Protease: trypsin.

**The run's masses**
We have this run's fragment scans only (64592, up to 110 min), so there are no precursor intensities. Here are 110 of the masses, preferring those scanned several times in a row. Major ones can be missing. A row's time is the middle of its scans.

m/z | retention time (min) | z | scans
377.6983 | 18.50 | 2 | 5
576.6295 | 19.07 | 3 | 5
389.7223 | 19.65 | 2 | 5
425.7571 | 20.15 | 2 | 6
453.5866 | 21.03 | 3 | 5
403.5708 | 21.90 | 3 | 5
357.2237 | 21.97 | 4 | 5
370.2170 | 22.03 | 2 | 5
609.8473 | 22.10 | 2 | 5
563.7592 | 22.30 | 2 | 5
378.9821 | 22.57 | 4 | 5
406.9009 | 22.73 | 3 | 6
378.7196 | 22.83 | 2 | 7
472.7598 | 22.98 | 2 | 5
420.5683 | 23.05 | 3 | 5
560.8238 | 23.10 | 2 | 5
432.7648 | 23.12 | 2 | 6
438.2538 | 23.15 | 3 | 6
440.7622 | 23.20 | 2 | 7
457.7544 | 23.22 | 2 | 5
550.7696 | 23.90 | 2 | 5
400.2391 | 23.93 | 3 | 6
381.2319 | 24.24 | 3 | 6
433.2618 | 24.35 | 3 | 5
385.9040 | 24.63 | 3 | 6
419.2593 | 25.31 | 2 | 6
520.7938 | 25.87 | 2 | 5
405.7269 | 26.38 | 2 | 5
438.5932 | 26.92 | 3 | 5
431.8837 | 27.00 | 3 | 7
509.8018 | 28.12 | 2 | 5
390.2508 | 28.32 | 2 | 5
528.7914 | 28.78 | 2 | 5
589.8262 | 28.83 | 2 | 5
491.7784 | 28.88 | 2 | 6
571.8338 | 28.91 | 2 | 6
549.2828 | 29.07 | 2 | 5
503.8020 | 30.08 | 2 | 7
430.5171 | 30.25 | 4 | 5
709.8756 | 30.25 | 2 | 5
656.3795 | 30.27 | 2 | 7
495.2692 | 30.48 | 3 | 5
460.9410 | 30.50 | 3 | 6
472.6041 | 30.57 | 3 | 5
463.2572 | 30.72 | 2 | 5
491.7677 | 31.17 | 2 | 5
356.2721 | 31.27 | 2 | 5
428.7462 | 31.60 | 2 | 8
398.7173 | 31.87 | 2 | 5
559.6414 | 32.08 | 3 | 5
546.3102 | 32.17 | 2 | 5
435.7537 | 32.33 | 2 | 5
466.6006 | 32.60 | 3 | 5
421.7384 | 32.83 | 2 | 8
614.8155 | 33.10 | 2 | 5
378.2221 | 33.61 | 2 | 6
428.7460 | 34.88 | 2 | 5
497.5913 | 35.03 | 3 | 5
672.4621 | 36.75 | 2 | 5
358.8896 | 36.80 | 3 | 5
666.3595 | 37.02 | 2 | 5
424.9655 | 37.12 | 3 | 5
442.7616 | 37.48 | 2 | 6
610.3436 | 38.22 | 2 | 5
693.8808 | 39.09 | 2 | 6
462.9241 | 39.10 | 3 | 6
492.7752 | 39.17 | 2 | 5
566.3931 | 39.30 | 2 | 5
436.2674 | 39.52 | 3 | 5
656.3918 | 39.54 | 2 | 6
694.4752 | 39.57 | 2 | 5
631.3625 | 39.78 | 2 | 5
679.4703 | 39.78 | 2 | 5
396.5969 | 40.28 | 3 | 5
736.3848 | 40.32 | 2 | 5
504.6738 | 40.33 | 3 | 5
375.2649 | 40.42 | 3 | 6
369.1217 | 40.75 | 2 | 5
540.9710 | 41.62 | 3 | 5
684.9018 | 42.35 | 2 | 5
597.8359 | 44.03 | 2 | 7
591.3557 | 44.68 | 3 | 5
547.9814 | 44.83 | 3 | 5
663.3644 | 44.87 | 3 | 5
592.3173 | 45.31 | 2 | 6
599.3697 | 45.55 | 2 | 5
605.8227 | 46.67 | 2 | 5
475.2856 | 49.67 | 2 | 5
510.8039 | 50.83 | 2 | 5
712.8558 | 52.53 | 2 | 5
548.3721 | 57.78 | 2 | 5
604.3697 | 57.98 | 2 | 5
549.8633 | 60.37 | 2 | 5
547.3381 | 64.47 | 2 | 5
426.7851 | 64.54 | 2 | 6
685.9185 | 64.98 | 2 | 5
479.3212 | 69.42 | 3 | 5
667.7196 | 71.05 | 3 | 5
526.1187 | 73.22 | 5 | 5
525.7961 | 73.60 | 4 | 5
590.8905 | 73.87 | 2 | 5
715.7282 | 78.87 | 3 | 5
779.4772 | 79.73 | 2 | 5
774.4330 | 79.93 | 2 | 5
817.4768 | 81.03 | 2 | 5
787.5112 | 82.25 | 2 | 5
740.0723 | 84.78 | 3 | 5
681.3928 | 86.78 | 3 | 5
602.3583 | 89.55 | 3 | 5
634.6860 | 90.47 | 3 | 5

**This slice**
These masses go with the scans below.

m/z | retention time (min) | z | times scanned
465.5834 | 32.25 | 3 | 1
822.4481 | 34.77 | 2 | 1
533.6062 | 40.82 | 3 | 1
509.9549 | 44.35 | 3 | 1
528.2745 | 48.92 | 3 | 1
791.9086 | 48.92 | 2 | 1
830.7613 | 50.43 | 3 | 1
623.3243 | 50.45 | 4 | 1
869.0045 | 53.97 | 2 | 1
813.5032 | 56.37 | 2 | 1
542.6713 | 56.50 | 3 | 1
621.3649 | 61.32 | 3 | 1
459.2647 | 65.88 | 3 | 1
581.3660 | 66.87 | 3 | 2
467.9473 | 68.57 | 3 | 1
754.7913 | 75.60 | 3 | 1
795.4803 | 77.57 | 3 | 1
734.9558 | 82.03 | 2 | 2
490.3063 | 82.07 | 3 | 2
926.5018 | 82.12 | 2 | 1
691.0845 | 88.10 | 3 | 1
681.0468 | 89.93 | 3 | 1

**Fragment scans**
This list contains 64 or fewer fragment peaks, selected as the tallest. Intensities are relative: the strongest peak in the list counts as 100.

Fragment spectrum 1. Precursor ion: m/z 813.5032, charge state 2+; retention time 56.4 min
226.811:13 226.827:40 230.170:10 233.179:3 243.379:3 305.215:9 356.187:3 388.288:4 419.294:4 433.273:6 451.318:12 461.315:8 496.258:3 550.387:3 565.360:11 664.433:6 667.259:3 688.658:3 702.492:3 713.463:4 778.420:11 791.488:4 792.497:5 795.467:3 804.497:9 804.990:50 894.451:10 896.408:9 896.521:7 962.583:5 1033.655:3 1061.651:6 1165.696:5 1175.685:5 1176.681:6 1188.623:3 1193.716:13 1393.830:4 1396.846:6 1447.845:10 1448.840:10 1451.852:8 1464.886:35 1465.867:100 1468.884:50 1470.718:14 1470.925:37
Explained peaks: y1 (451.318); y2 (565.360); y3 (664.433); y4 (795.467); y5 (896.521); y8 (1165.696); b1 (461.315); b6 (962.583); b7 (1061.651); b8 (1175.685); b4-NH3 (713.463); a7 (1033.655); precursor-H2O(2+) (804.497); precursor-NH3(2+) (804.990); cleaved tag (305.215); b8+i (1176.681)
Proposed sequence: [TMTpro]-RGLVTMVNK[TMTpro] (99%)

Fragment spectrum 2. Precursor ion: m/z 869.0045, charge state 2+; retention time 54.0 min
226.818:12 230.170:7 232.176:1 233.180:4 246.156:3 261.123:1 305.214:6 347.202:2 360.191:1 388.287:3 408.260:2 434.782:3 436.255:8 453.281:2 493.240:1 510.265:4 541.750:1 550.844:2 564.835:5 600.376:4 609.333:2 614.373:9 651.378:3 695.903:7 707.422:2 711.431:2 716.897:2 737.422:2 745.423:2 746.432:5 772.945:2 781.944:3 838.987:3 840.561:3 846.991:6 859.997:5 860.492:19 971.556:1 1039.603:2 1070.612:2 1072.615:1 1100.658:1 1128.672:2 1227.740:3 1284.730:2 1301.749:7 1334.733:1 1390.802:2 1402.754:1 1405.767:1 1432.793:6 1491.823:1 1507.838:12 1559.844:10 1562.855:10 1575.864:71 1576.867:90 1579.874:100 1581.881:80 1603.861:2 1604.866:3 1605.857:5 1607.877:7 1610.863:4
Explained peaks: y2 (246.156); y3 (347.202); y4 (510.265); y5 (609.333); y8 (1301.749); y8(2+) (651.378); b1 (436.255); b4 (1128.672); b4(2+) (564.835); b5 (1227.740); b5(2+) (614.373); b6 (1390.802); b6(2+) (695.903); b7(2+) (746.432); b8(2+) (781.944); y4-NH3 (493.240); y8-NH3 (1284.730); b7-H2O(2+) (737.422); b8-H2O(2+) (772.945); a1 (408.260); a2 (840.561); precursor-H2O(2+) (859.997); precursor-NH3(2+) (860.492); cleaved tag (305.214)
Proposed sequence: [TMTpro]-MK[TMTpro]PYVYTAR (99%)

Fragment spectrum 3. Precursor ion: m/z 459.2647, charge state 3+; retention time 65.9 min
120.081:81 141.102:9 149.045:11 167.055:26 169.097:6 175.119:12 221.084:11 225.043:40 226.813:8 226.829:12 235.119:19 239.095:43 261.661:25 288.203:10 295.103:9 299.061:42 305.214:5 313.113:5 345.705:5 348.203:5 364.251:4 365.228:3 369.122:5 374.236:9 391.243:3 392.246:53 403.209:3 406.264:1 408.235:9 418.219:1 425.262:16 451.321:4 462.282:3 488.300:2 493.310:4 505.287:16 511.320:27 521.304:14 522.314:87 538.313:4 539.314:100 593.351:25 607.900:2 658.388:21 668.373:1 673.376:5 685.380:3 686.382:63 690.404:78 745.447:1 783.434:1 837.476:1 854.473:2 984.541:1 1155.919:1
Explained peaks: y1 (175.119); y2 (288.203); y3 (425.262); y4 (522.314); y4(2+) (261.661); y5 (593.351); y6 (690.404); y6(2+) (345.705); y7 (837.476); y8 (984.541); b1 (392.246); b2 (539.314); b3 (686.382); b4 (783.434); b5 (854.473); y3-NH3 (408.235); y4-NH3 (505.287); y6-NH3 (673.376); b2-H2O (521.304); b3-H2O (668.373); a1 (364.251); a2 (511.320); a3 (658.388); int. PA-CO (141.102); int. PA (169.097); int. PH (235.119); int. PHL (348.203); int. PAPH (403.209); imm F (120.081); cleaved tag (305.214)
Proposed sequence: [TMTpro]-SFFPAPHLR (99%)

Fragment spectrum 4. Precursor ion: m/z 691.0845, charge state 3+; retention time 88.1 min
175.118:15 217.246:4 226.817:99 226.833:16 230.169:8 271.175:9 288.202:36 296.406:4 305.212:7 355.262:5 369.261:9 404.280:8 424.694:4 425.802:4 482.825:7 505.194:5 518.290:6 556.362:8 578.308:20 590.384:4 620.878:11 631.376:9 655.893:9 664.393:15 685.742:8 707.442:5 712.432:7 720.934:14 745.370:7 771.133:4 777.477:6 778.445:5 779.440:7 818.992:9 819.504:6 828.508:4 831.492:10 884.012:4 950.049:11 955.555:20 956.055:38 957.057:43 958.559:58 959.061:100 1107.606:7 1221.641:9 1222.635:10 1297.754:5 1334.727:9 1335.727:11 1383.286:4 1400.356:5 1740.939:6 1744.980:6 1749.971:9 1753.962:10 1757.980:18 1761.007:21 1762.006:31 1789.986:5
Explained peaks: y1 (175.118); y2 (288.202); y4 (518.290); y5 (631.376); y7 (831.492); y9 (1107.606); y10 (1221.641); y11 (1334.727); b1(2+) (369.261); b2(2+) (425.802); b3(2+) (482.825); b4(2+) (556.362); b5(2+) (620.878); b6(2+) (664.393); b7(2+) (720.934); b8(2+) (777.477); y2-NH3 (271.175); b7-NH3(2+) (712.432); b9-H2O(2+) (818.992); b10-NH3(2+) (884.012); cleaved tag (305.212); y10+i (1222.635); y11+i (1335.727)
Proposed sequence: [TMTpro]-K[TMTpro]LNFESILTELR (99%)

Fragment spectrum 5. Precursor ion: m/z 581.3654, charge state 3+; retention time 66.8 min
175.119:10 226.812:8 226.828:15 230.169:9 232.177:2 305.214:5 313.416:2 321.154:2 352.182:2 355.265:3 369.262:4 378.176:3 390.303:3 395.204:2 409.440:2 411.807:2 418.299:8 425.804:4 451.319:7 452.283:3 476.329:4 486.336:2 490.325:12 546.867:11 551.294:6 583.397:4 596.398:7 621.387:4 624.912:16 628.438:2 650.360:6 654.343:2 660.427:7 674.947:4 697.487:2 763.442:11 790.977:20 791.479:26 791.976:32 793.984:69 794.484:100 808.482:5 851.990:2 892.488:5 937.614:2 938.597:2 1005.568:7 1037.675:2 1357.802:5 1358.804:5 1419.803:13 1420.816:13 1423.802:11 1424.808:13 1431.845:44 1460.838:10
Explained peaks: y1 (175.119); y3 (395.204); y5 (551.294); y6 (650.360); y7 (763.442); y8 (892.488); y9 (1005.568); b1(2+) (369.262); b2(2+) (425.804); b3(2+) (490.325); b4(2+) (546.867); b5(2+) (596.398); b6(2+) (624.912); y2-NH3 (321.154); y3-NH3 (378.176); cleaved tag (305.214)
Proposed sequence: [TMTpro]-K[TMTpro]LQ[Deamidated]LVGVGYR (99%)

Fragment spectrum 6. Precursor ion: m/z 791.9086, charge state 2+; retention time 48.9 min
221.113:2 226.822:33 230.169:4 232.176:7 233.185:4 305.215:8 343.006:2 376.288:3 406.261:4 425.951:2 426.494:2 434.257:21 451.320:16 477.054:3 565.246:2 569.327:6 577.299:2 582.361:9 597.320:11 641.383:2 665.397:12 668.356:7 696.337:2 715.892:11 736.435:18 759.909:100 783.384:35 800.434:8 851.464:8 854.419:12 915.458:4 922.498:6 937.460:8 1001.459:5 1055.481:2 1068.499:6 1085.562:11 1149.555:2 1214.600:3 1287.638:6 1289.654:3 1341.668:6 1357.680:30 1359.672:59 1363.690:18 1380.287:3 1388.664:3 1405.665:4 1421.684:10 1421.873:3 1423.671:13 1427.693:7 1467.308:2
Explained peaks: y1 (451.320); y2 (582.361); y4 (800.434); y5 (915.458); y7 (1149.555); b1 (434.257); b2 (597.320); b3 (668.356); b4 (783.384); b5 (854.419); b6 (1001.459); y3-CH4SO (665.397); y4-CH4SO (736.435); y5-CH4SO (851.464); y6-CH4SO (922.498); y7-CH4SO (1085.562); b6-CH4SO (937.460); b7-CH4SO (1068.499); a1 (406.261); a2 (569.327); precursor-CH4SO(2+) (759.909); cleaved tag (305.215)
Proposed sequence: [TMTpro]-EYADAM[Oxidation]MK[TMTpro] (99%)

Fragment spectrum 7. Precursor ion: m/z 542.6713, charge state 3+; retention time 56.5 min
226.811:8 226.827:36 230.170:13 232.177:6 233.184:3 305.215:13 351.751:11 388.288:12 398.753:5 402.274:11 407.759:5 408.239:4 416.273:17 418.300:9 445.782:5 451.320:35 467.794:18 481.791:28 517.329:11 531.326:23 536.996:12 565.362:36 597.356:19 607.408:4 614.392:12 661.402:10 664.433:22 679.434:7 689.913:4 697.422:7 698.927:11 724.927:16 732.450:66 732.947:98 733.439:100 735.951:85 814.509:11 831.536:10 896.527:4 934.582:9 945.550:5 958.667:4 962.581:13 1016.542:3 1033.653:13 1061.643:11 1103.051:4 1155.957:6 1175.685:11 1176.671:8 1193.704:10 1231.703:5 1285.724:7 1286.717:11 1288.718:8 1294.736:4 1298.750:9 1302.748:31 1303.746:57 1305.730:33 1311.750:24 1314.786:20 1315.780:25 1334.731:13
The same neutral mass as scan 1, at another charge and at about the same time. The peaks in common include that scan's b6, b7, b8, y1, y2 and y3.
Explained peaks: y1 (451.320); y2 (565.362); y3 (664.433); b5 (831.536); b5(2+) (416.273); b6 (962.581); b6(2+) (481.791); b7 (1061.643); b7(2+) (531.326); b8 (1175.685); b3-NH3 (614.392); b5-NH3 (814.509); b5-NH3(2+) (407.759); b6-NH3 (945.550); a6 (934.582); a7 (1033.653); precursor-NH3(3+) (536.996); cleaved tag (305.215)
Proposed sequence: [TMTpro]-RGLVTMVNK[TMTpro] (99%)

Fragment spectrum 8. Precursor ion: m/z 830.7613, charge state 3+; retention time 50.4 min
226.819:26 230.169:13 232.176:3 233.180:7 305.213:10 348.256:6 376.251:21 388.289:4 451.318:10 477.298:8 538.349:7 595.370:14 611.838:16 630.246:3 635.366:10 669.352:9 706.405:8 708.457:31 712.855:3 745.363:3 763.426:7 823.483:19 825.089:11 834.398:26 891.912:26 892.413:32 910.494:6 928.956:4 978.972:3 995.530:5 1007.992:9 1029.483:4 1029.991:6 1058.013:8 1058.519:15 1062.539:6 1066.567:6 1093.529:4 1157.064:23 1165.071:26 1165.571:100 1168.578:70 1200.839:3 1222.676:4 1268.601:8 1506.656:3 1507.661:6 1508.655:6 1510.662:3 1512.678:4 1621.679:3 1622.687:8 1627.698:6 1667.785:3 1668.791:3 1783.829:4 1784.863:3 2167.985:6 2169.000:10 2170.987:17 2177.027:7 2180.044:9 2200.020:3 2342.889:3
Explained peaks: y1 (451.318); y2 (538.349); y3 (595.370); y4 (708.457); y5 (823.483); y7 (995.530); y8 (1066.567); y9 (1222.676); y9(2+) (611.838); y10(2+) (669.352); y14 (1784.863); y16(2+) (978.972); y18(2+) (1058.013); b1 (376.251); b2 (477.298); b4 (635.366); b5 (706.405); b6 (763.426); b7 (910.494); b10 (1268.601); b11(2+) (712.855); b14 (1667.785); b14(2+) (834.398); b15(2+) (891.912); a1 (348.256); precursor-NH3(3+) (825.089); cleaved tag (305.213); b15(2+)+i (892.413); y18(2+)+i (1058.519); b14+i (1668.791)
Proposed sequence: [TMTpro]-ATGTAGFNEDRAGDDLGSK[TMTpro] (99%)

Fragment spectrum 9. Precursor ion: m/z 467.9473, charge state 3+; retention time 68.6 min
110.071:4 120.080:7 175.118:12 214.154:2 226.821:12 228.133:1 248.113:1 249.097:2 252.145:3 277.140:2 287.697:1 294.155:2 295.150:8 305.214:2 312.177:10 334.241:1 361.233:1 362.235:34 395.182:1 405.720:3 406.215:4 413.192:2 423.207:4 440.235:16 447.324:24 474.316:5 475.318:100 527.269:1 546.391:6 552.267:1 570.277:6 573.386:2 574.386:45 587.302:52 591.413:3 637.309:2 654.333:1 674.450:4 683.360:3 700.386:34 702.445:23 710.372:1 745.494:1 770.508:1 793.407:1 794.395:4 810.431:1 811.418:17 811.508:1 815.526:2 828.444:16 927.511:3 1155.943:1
Explained peaks: y1 (175.118); y2 (312.177); y3 (440.235); y4 (587.302); y4(2+) (294.155); y5 (700.386); y6 (828.444); y7 (927.511); b1 (362.235); b2 (475.318); b3 (574.386); b4 (702.445); b5 (815.526); y2-NH3 (295.150); y3-NH3 (423.207); y4-NH3 (570.277); y5-NH3 (683.360); y6-NH3 (811.418); y6-NH3(2+) (406.215); a1 (334.241); a2 (447.324); a3 (546.391); a4 (674.450); int. VQ (228.133); int. FQH (413.192); imm H (110.071); imm F (120.080); cleaved tag (305.214)
Proposed sequence: [TMTpro]-GLVQIFQHR (99%)

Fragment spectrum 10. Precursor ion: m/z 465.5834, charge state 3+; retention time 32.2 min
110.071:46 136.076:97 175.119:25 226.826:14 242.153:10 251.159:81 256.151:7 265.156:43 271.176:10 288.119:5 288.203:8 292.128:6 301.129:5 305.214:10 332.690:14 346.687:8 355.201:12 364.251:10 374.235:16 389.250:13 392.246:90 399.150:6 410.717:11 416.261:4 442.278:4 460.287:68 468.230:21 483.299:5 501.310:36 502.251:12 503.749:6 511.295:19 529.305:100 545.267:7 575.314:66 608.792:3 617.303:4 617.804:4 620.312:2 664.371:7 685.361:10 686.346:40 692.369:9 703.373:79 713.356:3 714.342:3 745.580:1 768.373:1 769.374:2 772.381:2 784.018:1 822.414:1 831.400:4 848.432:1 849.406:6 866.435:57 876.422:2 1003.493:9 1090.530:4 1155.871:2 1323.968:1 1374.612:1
Explained peaks: y1 (175.119); y2 (288.203); y3 (389.250); y4 (460.287); y5 (575.314); y6 (703.373); y7 (866.435); y8 (1003.493); y8(2+) (502.251); b1 (392.246); b2 (529.305); b2(2+) (265.156); b3 (692.369); b3(2+) (346.687); b4(2+) (410.717); b5(2+) (468.230); b6(2+) (503.749); y2-NH3 (271.176); y4-H2O (442.278); y6-H2O (685.361); y6-NH3 (686.346); y7-H2O (848.432); y7-NH3 (849.406); b2-H2O (511.295); b2-H2O(2+) (256.151); b7-H2O(2+) (545.267); a1 (364.251); a2 (501.310); a3 (664.371); int. DAT (288.119); int. YQ (292.128); int. HY (301.129); imm H (110.071); imm Y (136.076); cleaved tag (305.214)
Proposed sequence: [TMTpro]-SHYQDATLR (99%)

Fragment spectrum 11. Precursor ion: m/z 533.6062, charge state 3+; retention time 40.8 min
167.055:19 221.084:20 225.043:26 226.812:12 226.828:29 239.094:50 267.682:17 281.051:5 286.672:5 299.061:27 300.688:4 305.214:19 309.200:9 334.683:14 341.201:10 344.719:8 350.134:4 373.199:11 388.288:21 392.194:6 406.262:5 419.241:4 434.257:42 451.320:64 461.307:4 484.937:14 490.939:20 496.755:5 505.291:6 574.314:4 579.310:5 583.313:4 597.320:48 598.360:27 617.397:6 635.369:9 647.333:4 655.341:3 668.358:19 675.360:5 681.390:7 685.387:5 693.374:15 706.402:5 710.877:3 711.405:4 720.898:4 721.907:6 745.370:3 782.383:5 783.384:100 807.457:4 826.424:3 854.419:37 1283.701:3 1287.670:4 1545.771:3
Relative to scan 6, the neutral mass is about 15.99 Da heavier. Shared peaks include that scan's b1, b2, b3, b4, b5 and y1. Moved by the same mass: scan 6's y2 to 598.360.
Explained peaks: y1 (451.320); y2 (598.360); y3(2+) (373.199); b1 (434.257); b2 (597.320); b3 (668.358); b4 (783.384); b5 (854.419); y3-CH4SO (681.390); y3-CH4SO(2+) (341.201); b2-H2O (579.310); a1 (406.262); a5 (826.424); int. YAD (350.134); cleaved tag (305.214)
Proposed sequence: [TMTpro]-EYADAM[Oxidation]M[Oxidation]K[TMTpro] (99%)

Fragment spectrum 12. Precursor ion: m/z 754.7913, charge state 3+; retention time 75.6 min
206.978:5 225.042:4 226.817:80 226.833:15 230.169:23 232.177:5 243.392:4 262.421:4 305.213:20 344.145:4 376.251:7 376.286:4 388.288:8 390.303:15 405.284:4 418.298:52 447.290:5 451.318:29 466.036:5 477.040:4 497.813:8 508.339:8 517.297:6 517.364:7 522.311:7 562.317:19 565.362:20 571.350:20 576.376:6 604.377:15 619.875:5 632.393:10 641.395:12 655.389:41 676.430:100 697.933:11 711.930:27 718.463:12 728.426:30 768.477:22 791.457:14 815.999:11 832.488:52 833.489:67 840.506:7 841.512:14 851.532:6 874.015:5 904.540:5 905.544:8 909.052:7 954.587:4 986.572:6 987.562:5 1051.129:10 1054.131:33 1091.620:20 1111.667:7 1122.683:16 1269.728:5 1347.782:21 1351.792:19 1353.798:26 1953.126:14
Explained peaks: nothing assigned
Proposed sequence: unidentified

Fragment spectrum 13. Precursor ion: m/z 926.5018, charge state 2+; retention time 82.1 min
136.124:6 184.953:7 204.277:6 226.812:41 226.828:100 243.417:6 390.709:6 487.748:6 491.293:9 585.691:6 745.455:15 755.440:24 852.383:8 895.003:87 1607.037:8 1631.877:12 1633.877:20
Explained peaks: nothing assigned
Proposed sequence: unidentified

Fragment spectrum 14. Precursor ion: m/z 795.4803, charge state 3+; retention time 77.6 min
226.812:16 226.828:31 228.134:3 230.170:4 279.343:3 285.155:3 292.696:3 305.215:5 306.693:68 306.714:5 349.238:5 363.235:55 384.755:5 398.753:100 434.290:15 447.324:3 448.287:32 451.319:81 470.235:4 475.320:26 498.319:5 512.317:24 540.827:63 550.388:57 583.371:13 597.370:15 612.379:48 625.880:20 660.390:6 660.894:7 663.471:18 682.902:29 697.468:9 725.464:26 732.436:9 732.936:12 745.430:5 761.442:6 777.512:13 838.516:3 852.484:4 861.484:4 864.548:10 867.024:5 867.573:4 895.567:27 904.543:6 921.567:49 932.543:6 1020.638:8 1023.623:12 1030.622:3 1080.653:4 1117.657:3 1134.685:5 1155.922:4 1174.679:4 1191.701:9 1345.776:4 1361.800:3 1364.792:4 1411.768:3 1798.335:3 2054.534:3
Explained peaks: y1 (451.319); y2 (550.388); y3 (663.471); y4 (777.512); y5 (864.548); y6 (921.567); y7 (1020.638); y8 (1134.685); y9 (1191.701); y11 (1361.800); y12(2+) (745.430); b2 (475.320); b3 (612.379); b3(2+) (306.693); b4 (725.464); b4(2+) (363.235); b5(2+) (398.753); b6 (895.567); b6(2+) (448.287); b7 (1023.623); b7(2+) (512.317); b8 (1080.653); b8(2+) (540.827); b9(2+) (597.370); b10(2+) (625.880); b11 (1364.792); b11(2+) (682.902); b12(2+) (732.436); b15(2+) (861.484); y1-NH3 (434.290); y6-NH3 (904.543); y8-NH3 (1117.657); y9-NH3 (1174.679); b15-H2O(2+) (852.484); a2 (447.324); a4 (697.468); a6 (867.573); int. VQ (228.134); int. VQG (285.155); cleaved tag (305.215); b12(2+)+i (732.936)
Proposed sequence: [TMTpro]-GIHIAVQGLGNVGSNLVK[TMTpro] (50%) / [TMTpro]-GLHIAVQGLGNVGSNLVK[TMTpro] (50%)
The I/L forms fit the peaks equally well.

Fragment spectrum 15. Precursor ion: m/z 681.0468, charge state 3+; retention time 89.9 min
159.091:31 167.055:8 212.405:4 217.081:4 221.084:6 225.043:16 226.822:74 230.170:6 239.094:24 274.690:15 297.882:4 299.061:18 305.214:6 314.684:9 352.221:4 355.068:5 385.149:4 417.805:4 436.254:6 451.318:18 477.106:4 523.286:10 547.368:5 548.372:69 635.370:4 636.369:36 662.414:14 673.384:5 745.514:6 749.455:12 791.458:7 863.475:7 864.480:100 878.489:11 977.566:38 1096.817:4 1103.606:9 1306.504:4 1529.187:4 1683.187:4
Explained peaks: y1 (451.318); y2 (548.372); y2(2+) (274.690); y3 (662.414); y4 (791.458); y5 (878.489); b1 (436.254); b2 (523.286); b3 (636.369); b4 (749.455); b5 (864.480); b6 (977.566); int. SE (217.081); imm W (159.091); cleaved tag (305.214)
Proposed sequence: [TMTpro]-MSLLDLWSENPK[TMTpro] (99%)

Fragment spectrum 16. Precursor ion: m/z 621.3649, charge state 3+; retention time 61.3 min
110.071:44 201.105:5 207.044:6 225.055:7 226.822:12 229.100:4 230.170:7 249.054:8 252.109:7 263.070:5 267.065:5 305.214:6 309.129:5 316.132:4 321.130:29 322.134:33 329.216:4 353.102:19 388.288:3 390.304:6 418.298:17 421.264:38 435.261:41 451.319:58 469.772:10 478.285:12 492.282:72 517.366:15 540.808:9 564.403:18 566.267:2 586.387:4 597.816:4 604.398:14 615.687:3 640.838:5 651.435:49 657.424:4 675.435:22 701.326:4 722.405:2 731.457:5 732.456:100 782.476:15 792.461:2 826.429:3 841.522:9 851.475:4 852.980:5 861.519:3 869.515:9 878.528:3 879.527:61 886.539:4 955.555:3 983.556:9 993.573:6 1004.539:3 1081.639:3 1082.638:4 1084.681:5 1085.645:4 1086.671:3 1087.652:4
Explained peaks: y1 (451.319); y2 (564.403); y3 (651.435); y4 (782.476); y5 (879.527); y6 (993.573); b1 (418.298); b2 (517.366); b3 (604.398); b4 (675.435); b5 (732.456); b6 (869.515); b6(2+) (435.261); b7 (983.556); b7(2+) (492.282); b8(2+) (540.808); y5-H2O (861.519); b3-H2O (586.387); b4-H2O (657.424); b9-NH3(2+) (597.816); b10-H2O(2+) (640.838); a1 (390.304); a6 (841.522); precursor-NH3(3+) (615.687); int. PM-CO (201.105); int. PM (229.100); int. HN (252.109); int. GHN (309.129); int. PMS (316.132); imm H (110.071); cleaved tag (305.214)
Proposed sequence: [TMTpro]-LVSAGHNPMSIK[TMTpro] (99%)

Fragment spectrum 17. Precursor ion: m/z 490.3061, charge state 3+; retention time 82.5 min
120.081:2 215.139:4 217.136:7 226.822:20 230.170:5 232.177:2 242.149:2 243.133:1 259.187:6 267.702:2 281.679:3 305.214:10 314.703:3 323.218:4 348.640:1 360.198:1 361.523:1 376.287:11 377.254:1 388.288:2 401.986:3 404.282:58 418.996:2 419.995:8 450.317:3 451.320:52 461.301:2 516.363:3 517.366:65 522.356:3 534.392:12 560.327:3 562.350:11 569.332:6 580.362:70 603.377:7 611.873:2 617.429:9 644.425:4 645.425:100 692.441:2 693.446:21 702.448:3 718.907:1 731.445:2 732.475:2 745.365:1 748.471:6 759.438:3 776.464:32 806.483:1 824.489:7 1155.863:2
Explained peaks: y1 (451.320); y2 (580.362); y3 (693.446); y4 (824.489); b1 (404.282); b2 (517.366); b3 (645.425); b4 (776.464); y2-H2O (562.350); y2-H2O(2+) (281.679); y4-H2O (806.483); b4-NH3 (759.438); a1 (376.287); a3 (617.429); a4 (748.471); int. LE-CO (215.139); int. LQ (242.149); int. LE (243.133); cleaved tag (305.214)
Proposed sequence: [TMTpro]-VLQMLEK[TMTpro] (99%)

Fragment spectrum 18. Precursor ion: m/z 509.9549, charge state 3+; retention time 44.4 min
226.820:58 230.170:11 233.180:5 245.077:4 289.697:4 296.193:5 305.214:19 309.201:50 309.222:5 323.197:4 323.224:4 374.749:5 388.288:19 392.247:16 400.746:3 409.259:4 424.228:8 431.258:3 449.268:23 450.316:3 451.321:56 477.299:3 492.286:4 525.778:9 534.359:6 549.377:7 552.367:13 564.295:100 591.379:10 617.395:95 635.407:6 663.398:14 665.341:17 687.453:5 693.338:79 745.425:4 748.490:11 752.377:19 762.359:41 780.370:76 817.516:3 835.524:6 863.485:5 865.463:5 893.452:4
Explained peaks: y1 (451.321); y2 (552.367); y3 (635.407); y4 (748.490); y4(2+) (374.749); y5 (835.524); b1 (392.247); b2 (449.268); b3 (564.295); b4 (693.338); b5 (780.370); b6 (893.452); y2-H2O (534.359); y3-H2O (617.395); y3-H2O(2+) (309.201); y5-H2O (817.516); y5-H2O(2+) (409.259); b2-H2O (431.258); b5-H2O (762.359); a4 (665.341); a5 (752.377); a6 (865.463); int. DE (245.077); cleaved tag (305.214)
Proposed sequence: [TMTpro]-SGDESLT[Dehydrated]TK[TMTpro] (85%) / none of these (15%)

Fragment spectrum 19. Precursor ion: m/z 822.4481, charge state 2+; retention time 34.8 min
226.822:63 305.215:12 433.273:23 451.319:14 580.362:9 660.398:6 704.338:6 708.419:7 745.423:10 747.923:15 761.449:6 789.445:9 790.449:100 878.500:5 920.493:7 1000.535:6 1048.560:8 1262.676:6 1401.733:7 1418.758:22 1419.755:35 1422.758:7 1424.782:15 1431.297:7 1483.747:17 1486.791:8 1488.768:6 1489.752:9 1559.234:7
Explained peaks: y1 (451.319); y2 (580.362); y3 (708.419); b1 (433.273); b3 (660.398); b4 (789.445); y6-CH4SO (1048.560); b6-CH4SO (1000.535); a4 (761.449); precursor-CH4SO(2+) (790.449); cleaved tag (305.215)
Proposed sequence: [TMTpro]-QVQEM[Oxidation]QEK[TMTpro] (99%)

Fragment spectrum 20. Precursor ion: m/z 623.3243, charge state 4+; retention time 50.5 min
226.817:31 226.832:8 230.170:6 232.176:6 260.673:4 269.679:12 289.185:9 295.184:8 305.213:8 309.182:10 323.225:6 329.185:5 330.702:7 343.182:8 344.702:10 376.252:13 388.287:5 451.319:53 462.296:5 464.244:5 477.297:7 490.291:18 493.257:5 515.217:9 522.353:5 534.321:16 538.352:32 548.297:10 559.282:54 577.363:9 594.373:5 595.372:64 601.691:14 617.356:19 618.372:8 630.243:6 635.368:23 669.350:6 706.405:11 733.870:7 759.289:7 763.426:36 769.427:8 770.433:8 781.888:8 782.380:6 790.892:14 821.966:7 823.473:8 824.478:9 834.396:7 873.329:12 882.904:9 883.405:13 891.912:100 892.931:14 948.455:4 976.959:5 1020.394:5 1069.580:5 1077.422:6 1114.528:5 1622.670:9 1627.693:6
Same neutral mass as scan 8, in a different charge state and at about the same time. Shared peaks include scan 8's b5, b6, b14(2+), b15(2+), y1, y2, y3 and y10(2+).
Explained peaks: y1 (451.319); y2 (538.352); y2(2+) (269.679); y3 (595.372); y10(2+) (669.350); y11(2+) (733.870); y12(2+) (790.892); y14(2+) (892.931); b1 (376.252); b2 (477.297); b3 (534.321); b4 (635.368); b5 (706.405); b6 (763.426); b14(2+) (834.396); b15(2+) (891.912); b16(2+) (948.455); b17(2+) (976.959); y2-H2O(2+) (260.673); y3-H2O (577.363); y3-H2O(2+) (289.185); y12-H2O(2+) (781.888); y12-NH3(2+) (782.380); b4-H2O (617.356); b15-H2O(2+) (882.904); b15-NH3(2+) (883.405); int. NEDR (515.217); cleaved tag (305.213)
Proposed sequence: [TMTpro]-ATGTAGFNEDRAGDDLGSK[TMTpro] (99%)

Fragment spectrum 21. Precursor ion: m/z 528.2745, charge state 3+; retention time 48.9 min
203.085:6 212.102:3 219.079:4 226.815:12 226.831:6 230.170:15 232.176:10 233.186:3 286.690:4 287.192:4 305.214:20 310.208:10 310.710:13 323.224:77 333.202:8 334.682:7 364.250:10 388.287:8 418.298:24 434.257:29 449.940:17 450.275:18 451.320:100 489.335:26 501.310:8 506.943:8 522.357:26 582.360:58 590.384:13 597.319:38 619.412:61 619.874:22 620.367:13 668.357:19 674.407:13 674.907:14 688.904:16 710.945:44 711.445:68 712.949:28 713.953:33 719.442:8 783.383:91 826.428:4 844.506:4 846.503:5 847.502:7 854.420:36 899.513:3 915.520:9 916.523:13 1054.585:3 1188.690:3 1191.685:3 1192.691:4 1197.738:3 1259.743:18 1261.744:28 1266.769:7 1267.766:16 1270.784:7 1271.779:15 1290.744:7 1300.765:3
Same neutral mass as scan 6, at another charge and at about the same time. The peaks in common include scan 6's b1, b2, b3, b4, b5, y1 and y2.
Explained peaks: y1 (451.320); y2 (582.360); b1 (434.257); b2 (597.319); b3 (668.357); b4 (783.383); b5 (854.420); a5 (826.428); precursor-CH4SO(3+) (506.943); cleaved tag (305.214)
Proposed sequence: [TMTpro]-EYADAM[Oxidation]MK[TMTpro] (99%)

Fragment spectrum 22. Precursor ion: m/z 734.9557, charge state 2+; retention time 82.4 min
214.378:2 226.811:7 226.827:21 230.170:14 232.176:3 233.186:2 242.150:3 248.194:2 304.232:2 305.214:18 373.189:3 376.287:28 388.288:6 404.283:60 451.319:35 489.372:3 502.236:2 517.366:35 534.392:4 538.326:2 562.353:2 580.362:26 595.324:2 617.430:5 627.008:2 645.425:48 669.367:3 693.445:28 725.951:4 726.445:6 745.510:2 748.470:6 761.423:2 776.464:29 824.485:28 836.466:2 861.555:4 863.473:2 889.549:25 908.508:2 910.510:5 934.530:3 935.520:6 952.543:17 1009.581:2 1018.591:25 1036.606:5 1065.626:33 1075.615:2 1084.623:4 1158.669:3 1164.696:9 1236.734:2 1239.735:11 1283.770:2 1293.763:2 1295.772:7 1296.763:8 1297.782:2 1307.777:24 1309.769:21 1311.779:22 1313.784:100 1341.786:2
The same neutral mass as scan 17, in a different charge state and at about the same time. The peaks in common include that scan's b1, b2, b3, b4, y1, y2, y3 and y4.
Explained peaks: y1 (451.319); y2 (580.362); y3 (693.445); y4 (824.485); y5 (952.543); y6 (1065.626); b1 (404.283); b2 (517.366); b3 (645.425); b4 (776.464); b5 (889.549); b6 (1018.591); y2-H2O (562.353); y5-H2O (934.530); y5-NH3 (935.520); a1 (376.287); a2 (489.372); a3 (617.430); a4 (748.470); a5 (861.555); precursor-H2O(2+) (725.951); precursor-NH3(2+) (726.445); int. LQ (242.150); int. LQM (373.189); cleaved tag (305.214)
Proposed sequence: [TMTpro]-VLQMLEK[TMTpro] (99%)

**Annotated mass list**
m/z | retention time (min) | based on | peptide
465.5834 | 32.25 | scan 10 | [TMTpro]-SHYQDATLR
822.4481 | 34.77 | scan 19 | [TMTpro]-QVQEM[Oxidation]QEK[TMTpro]
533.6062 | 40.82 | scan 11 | [TMTpro]-EYADAM[Oxidation]M[Oxidation]K[TMTpro]
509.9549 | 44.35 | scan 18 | [TMTpro]-SGDESLT[Dehydrated]TK[TMTpro]
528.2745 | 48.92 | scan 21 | [TMTpro]-EYADAM[Oxidation]MK[TMTpro]
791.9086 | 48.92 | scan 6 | [TMTpro]-EYADAM[Oxidation]MK[TMTpro]
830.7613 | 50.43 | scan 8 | [TMTpro]-ATGTAGFNEDRAGDDLGSK[TMTpro]
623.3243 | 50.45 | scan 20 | [TMTpro]-ATGTAGFNEDRAGDDLGSK[TMTpro]
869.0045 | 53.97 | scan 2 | [TMTpro]-MK[TMTpro]PYVYTAR
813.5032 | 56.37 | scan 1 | [TMTpro]-RGLVTMVNK[TMTpro]
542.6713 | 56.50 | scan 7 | [TMTpro]-RGLVTMVNK[TMTpro]
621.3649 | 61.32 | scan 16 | [TMTpro]-LVSAGHNPMSIK[TMTpro]
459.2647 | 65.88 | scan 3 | [TMTpro]-SFFPAPHLR
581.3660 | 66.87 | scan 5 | [TMTpro]-K[TMTpro]LQ[Deamidated]LVGVGYR
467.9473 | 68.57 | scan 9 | [TMTpro]-GLVQIFQHR
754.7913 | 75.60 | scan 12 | unknown
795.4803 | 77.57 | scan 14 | [TMTpro]-GIHIAVQGLGNVGSNLVK[TMTpro] (I or L uncertain)
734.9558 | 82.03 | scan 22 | [TMTpro]-VLQMLEK[TMTpro]
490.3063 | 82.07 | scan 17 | [TMTpro]-VLQMLEK[TMTpro]
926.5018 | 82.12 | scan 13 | unknown
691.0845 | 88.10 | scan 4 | [TMTpro]-K[TMTpro]LNFESILTELR
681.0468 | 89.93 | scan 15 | [TMTpro]-MSLLDLWSENPK[TMTpro]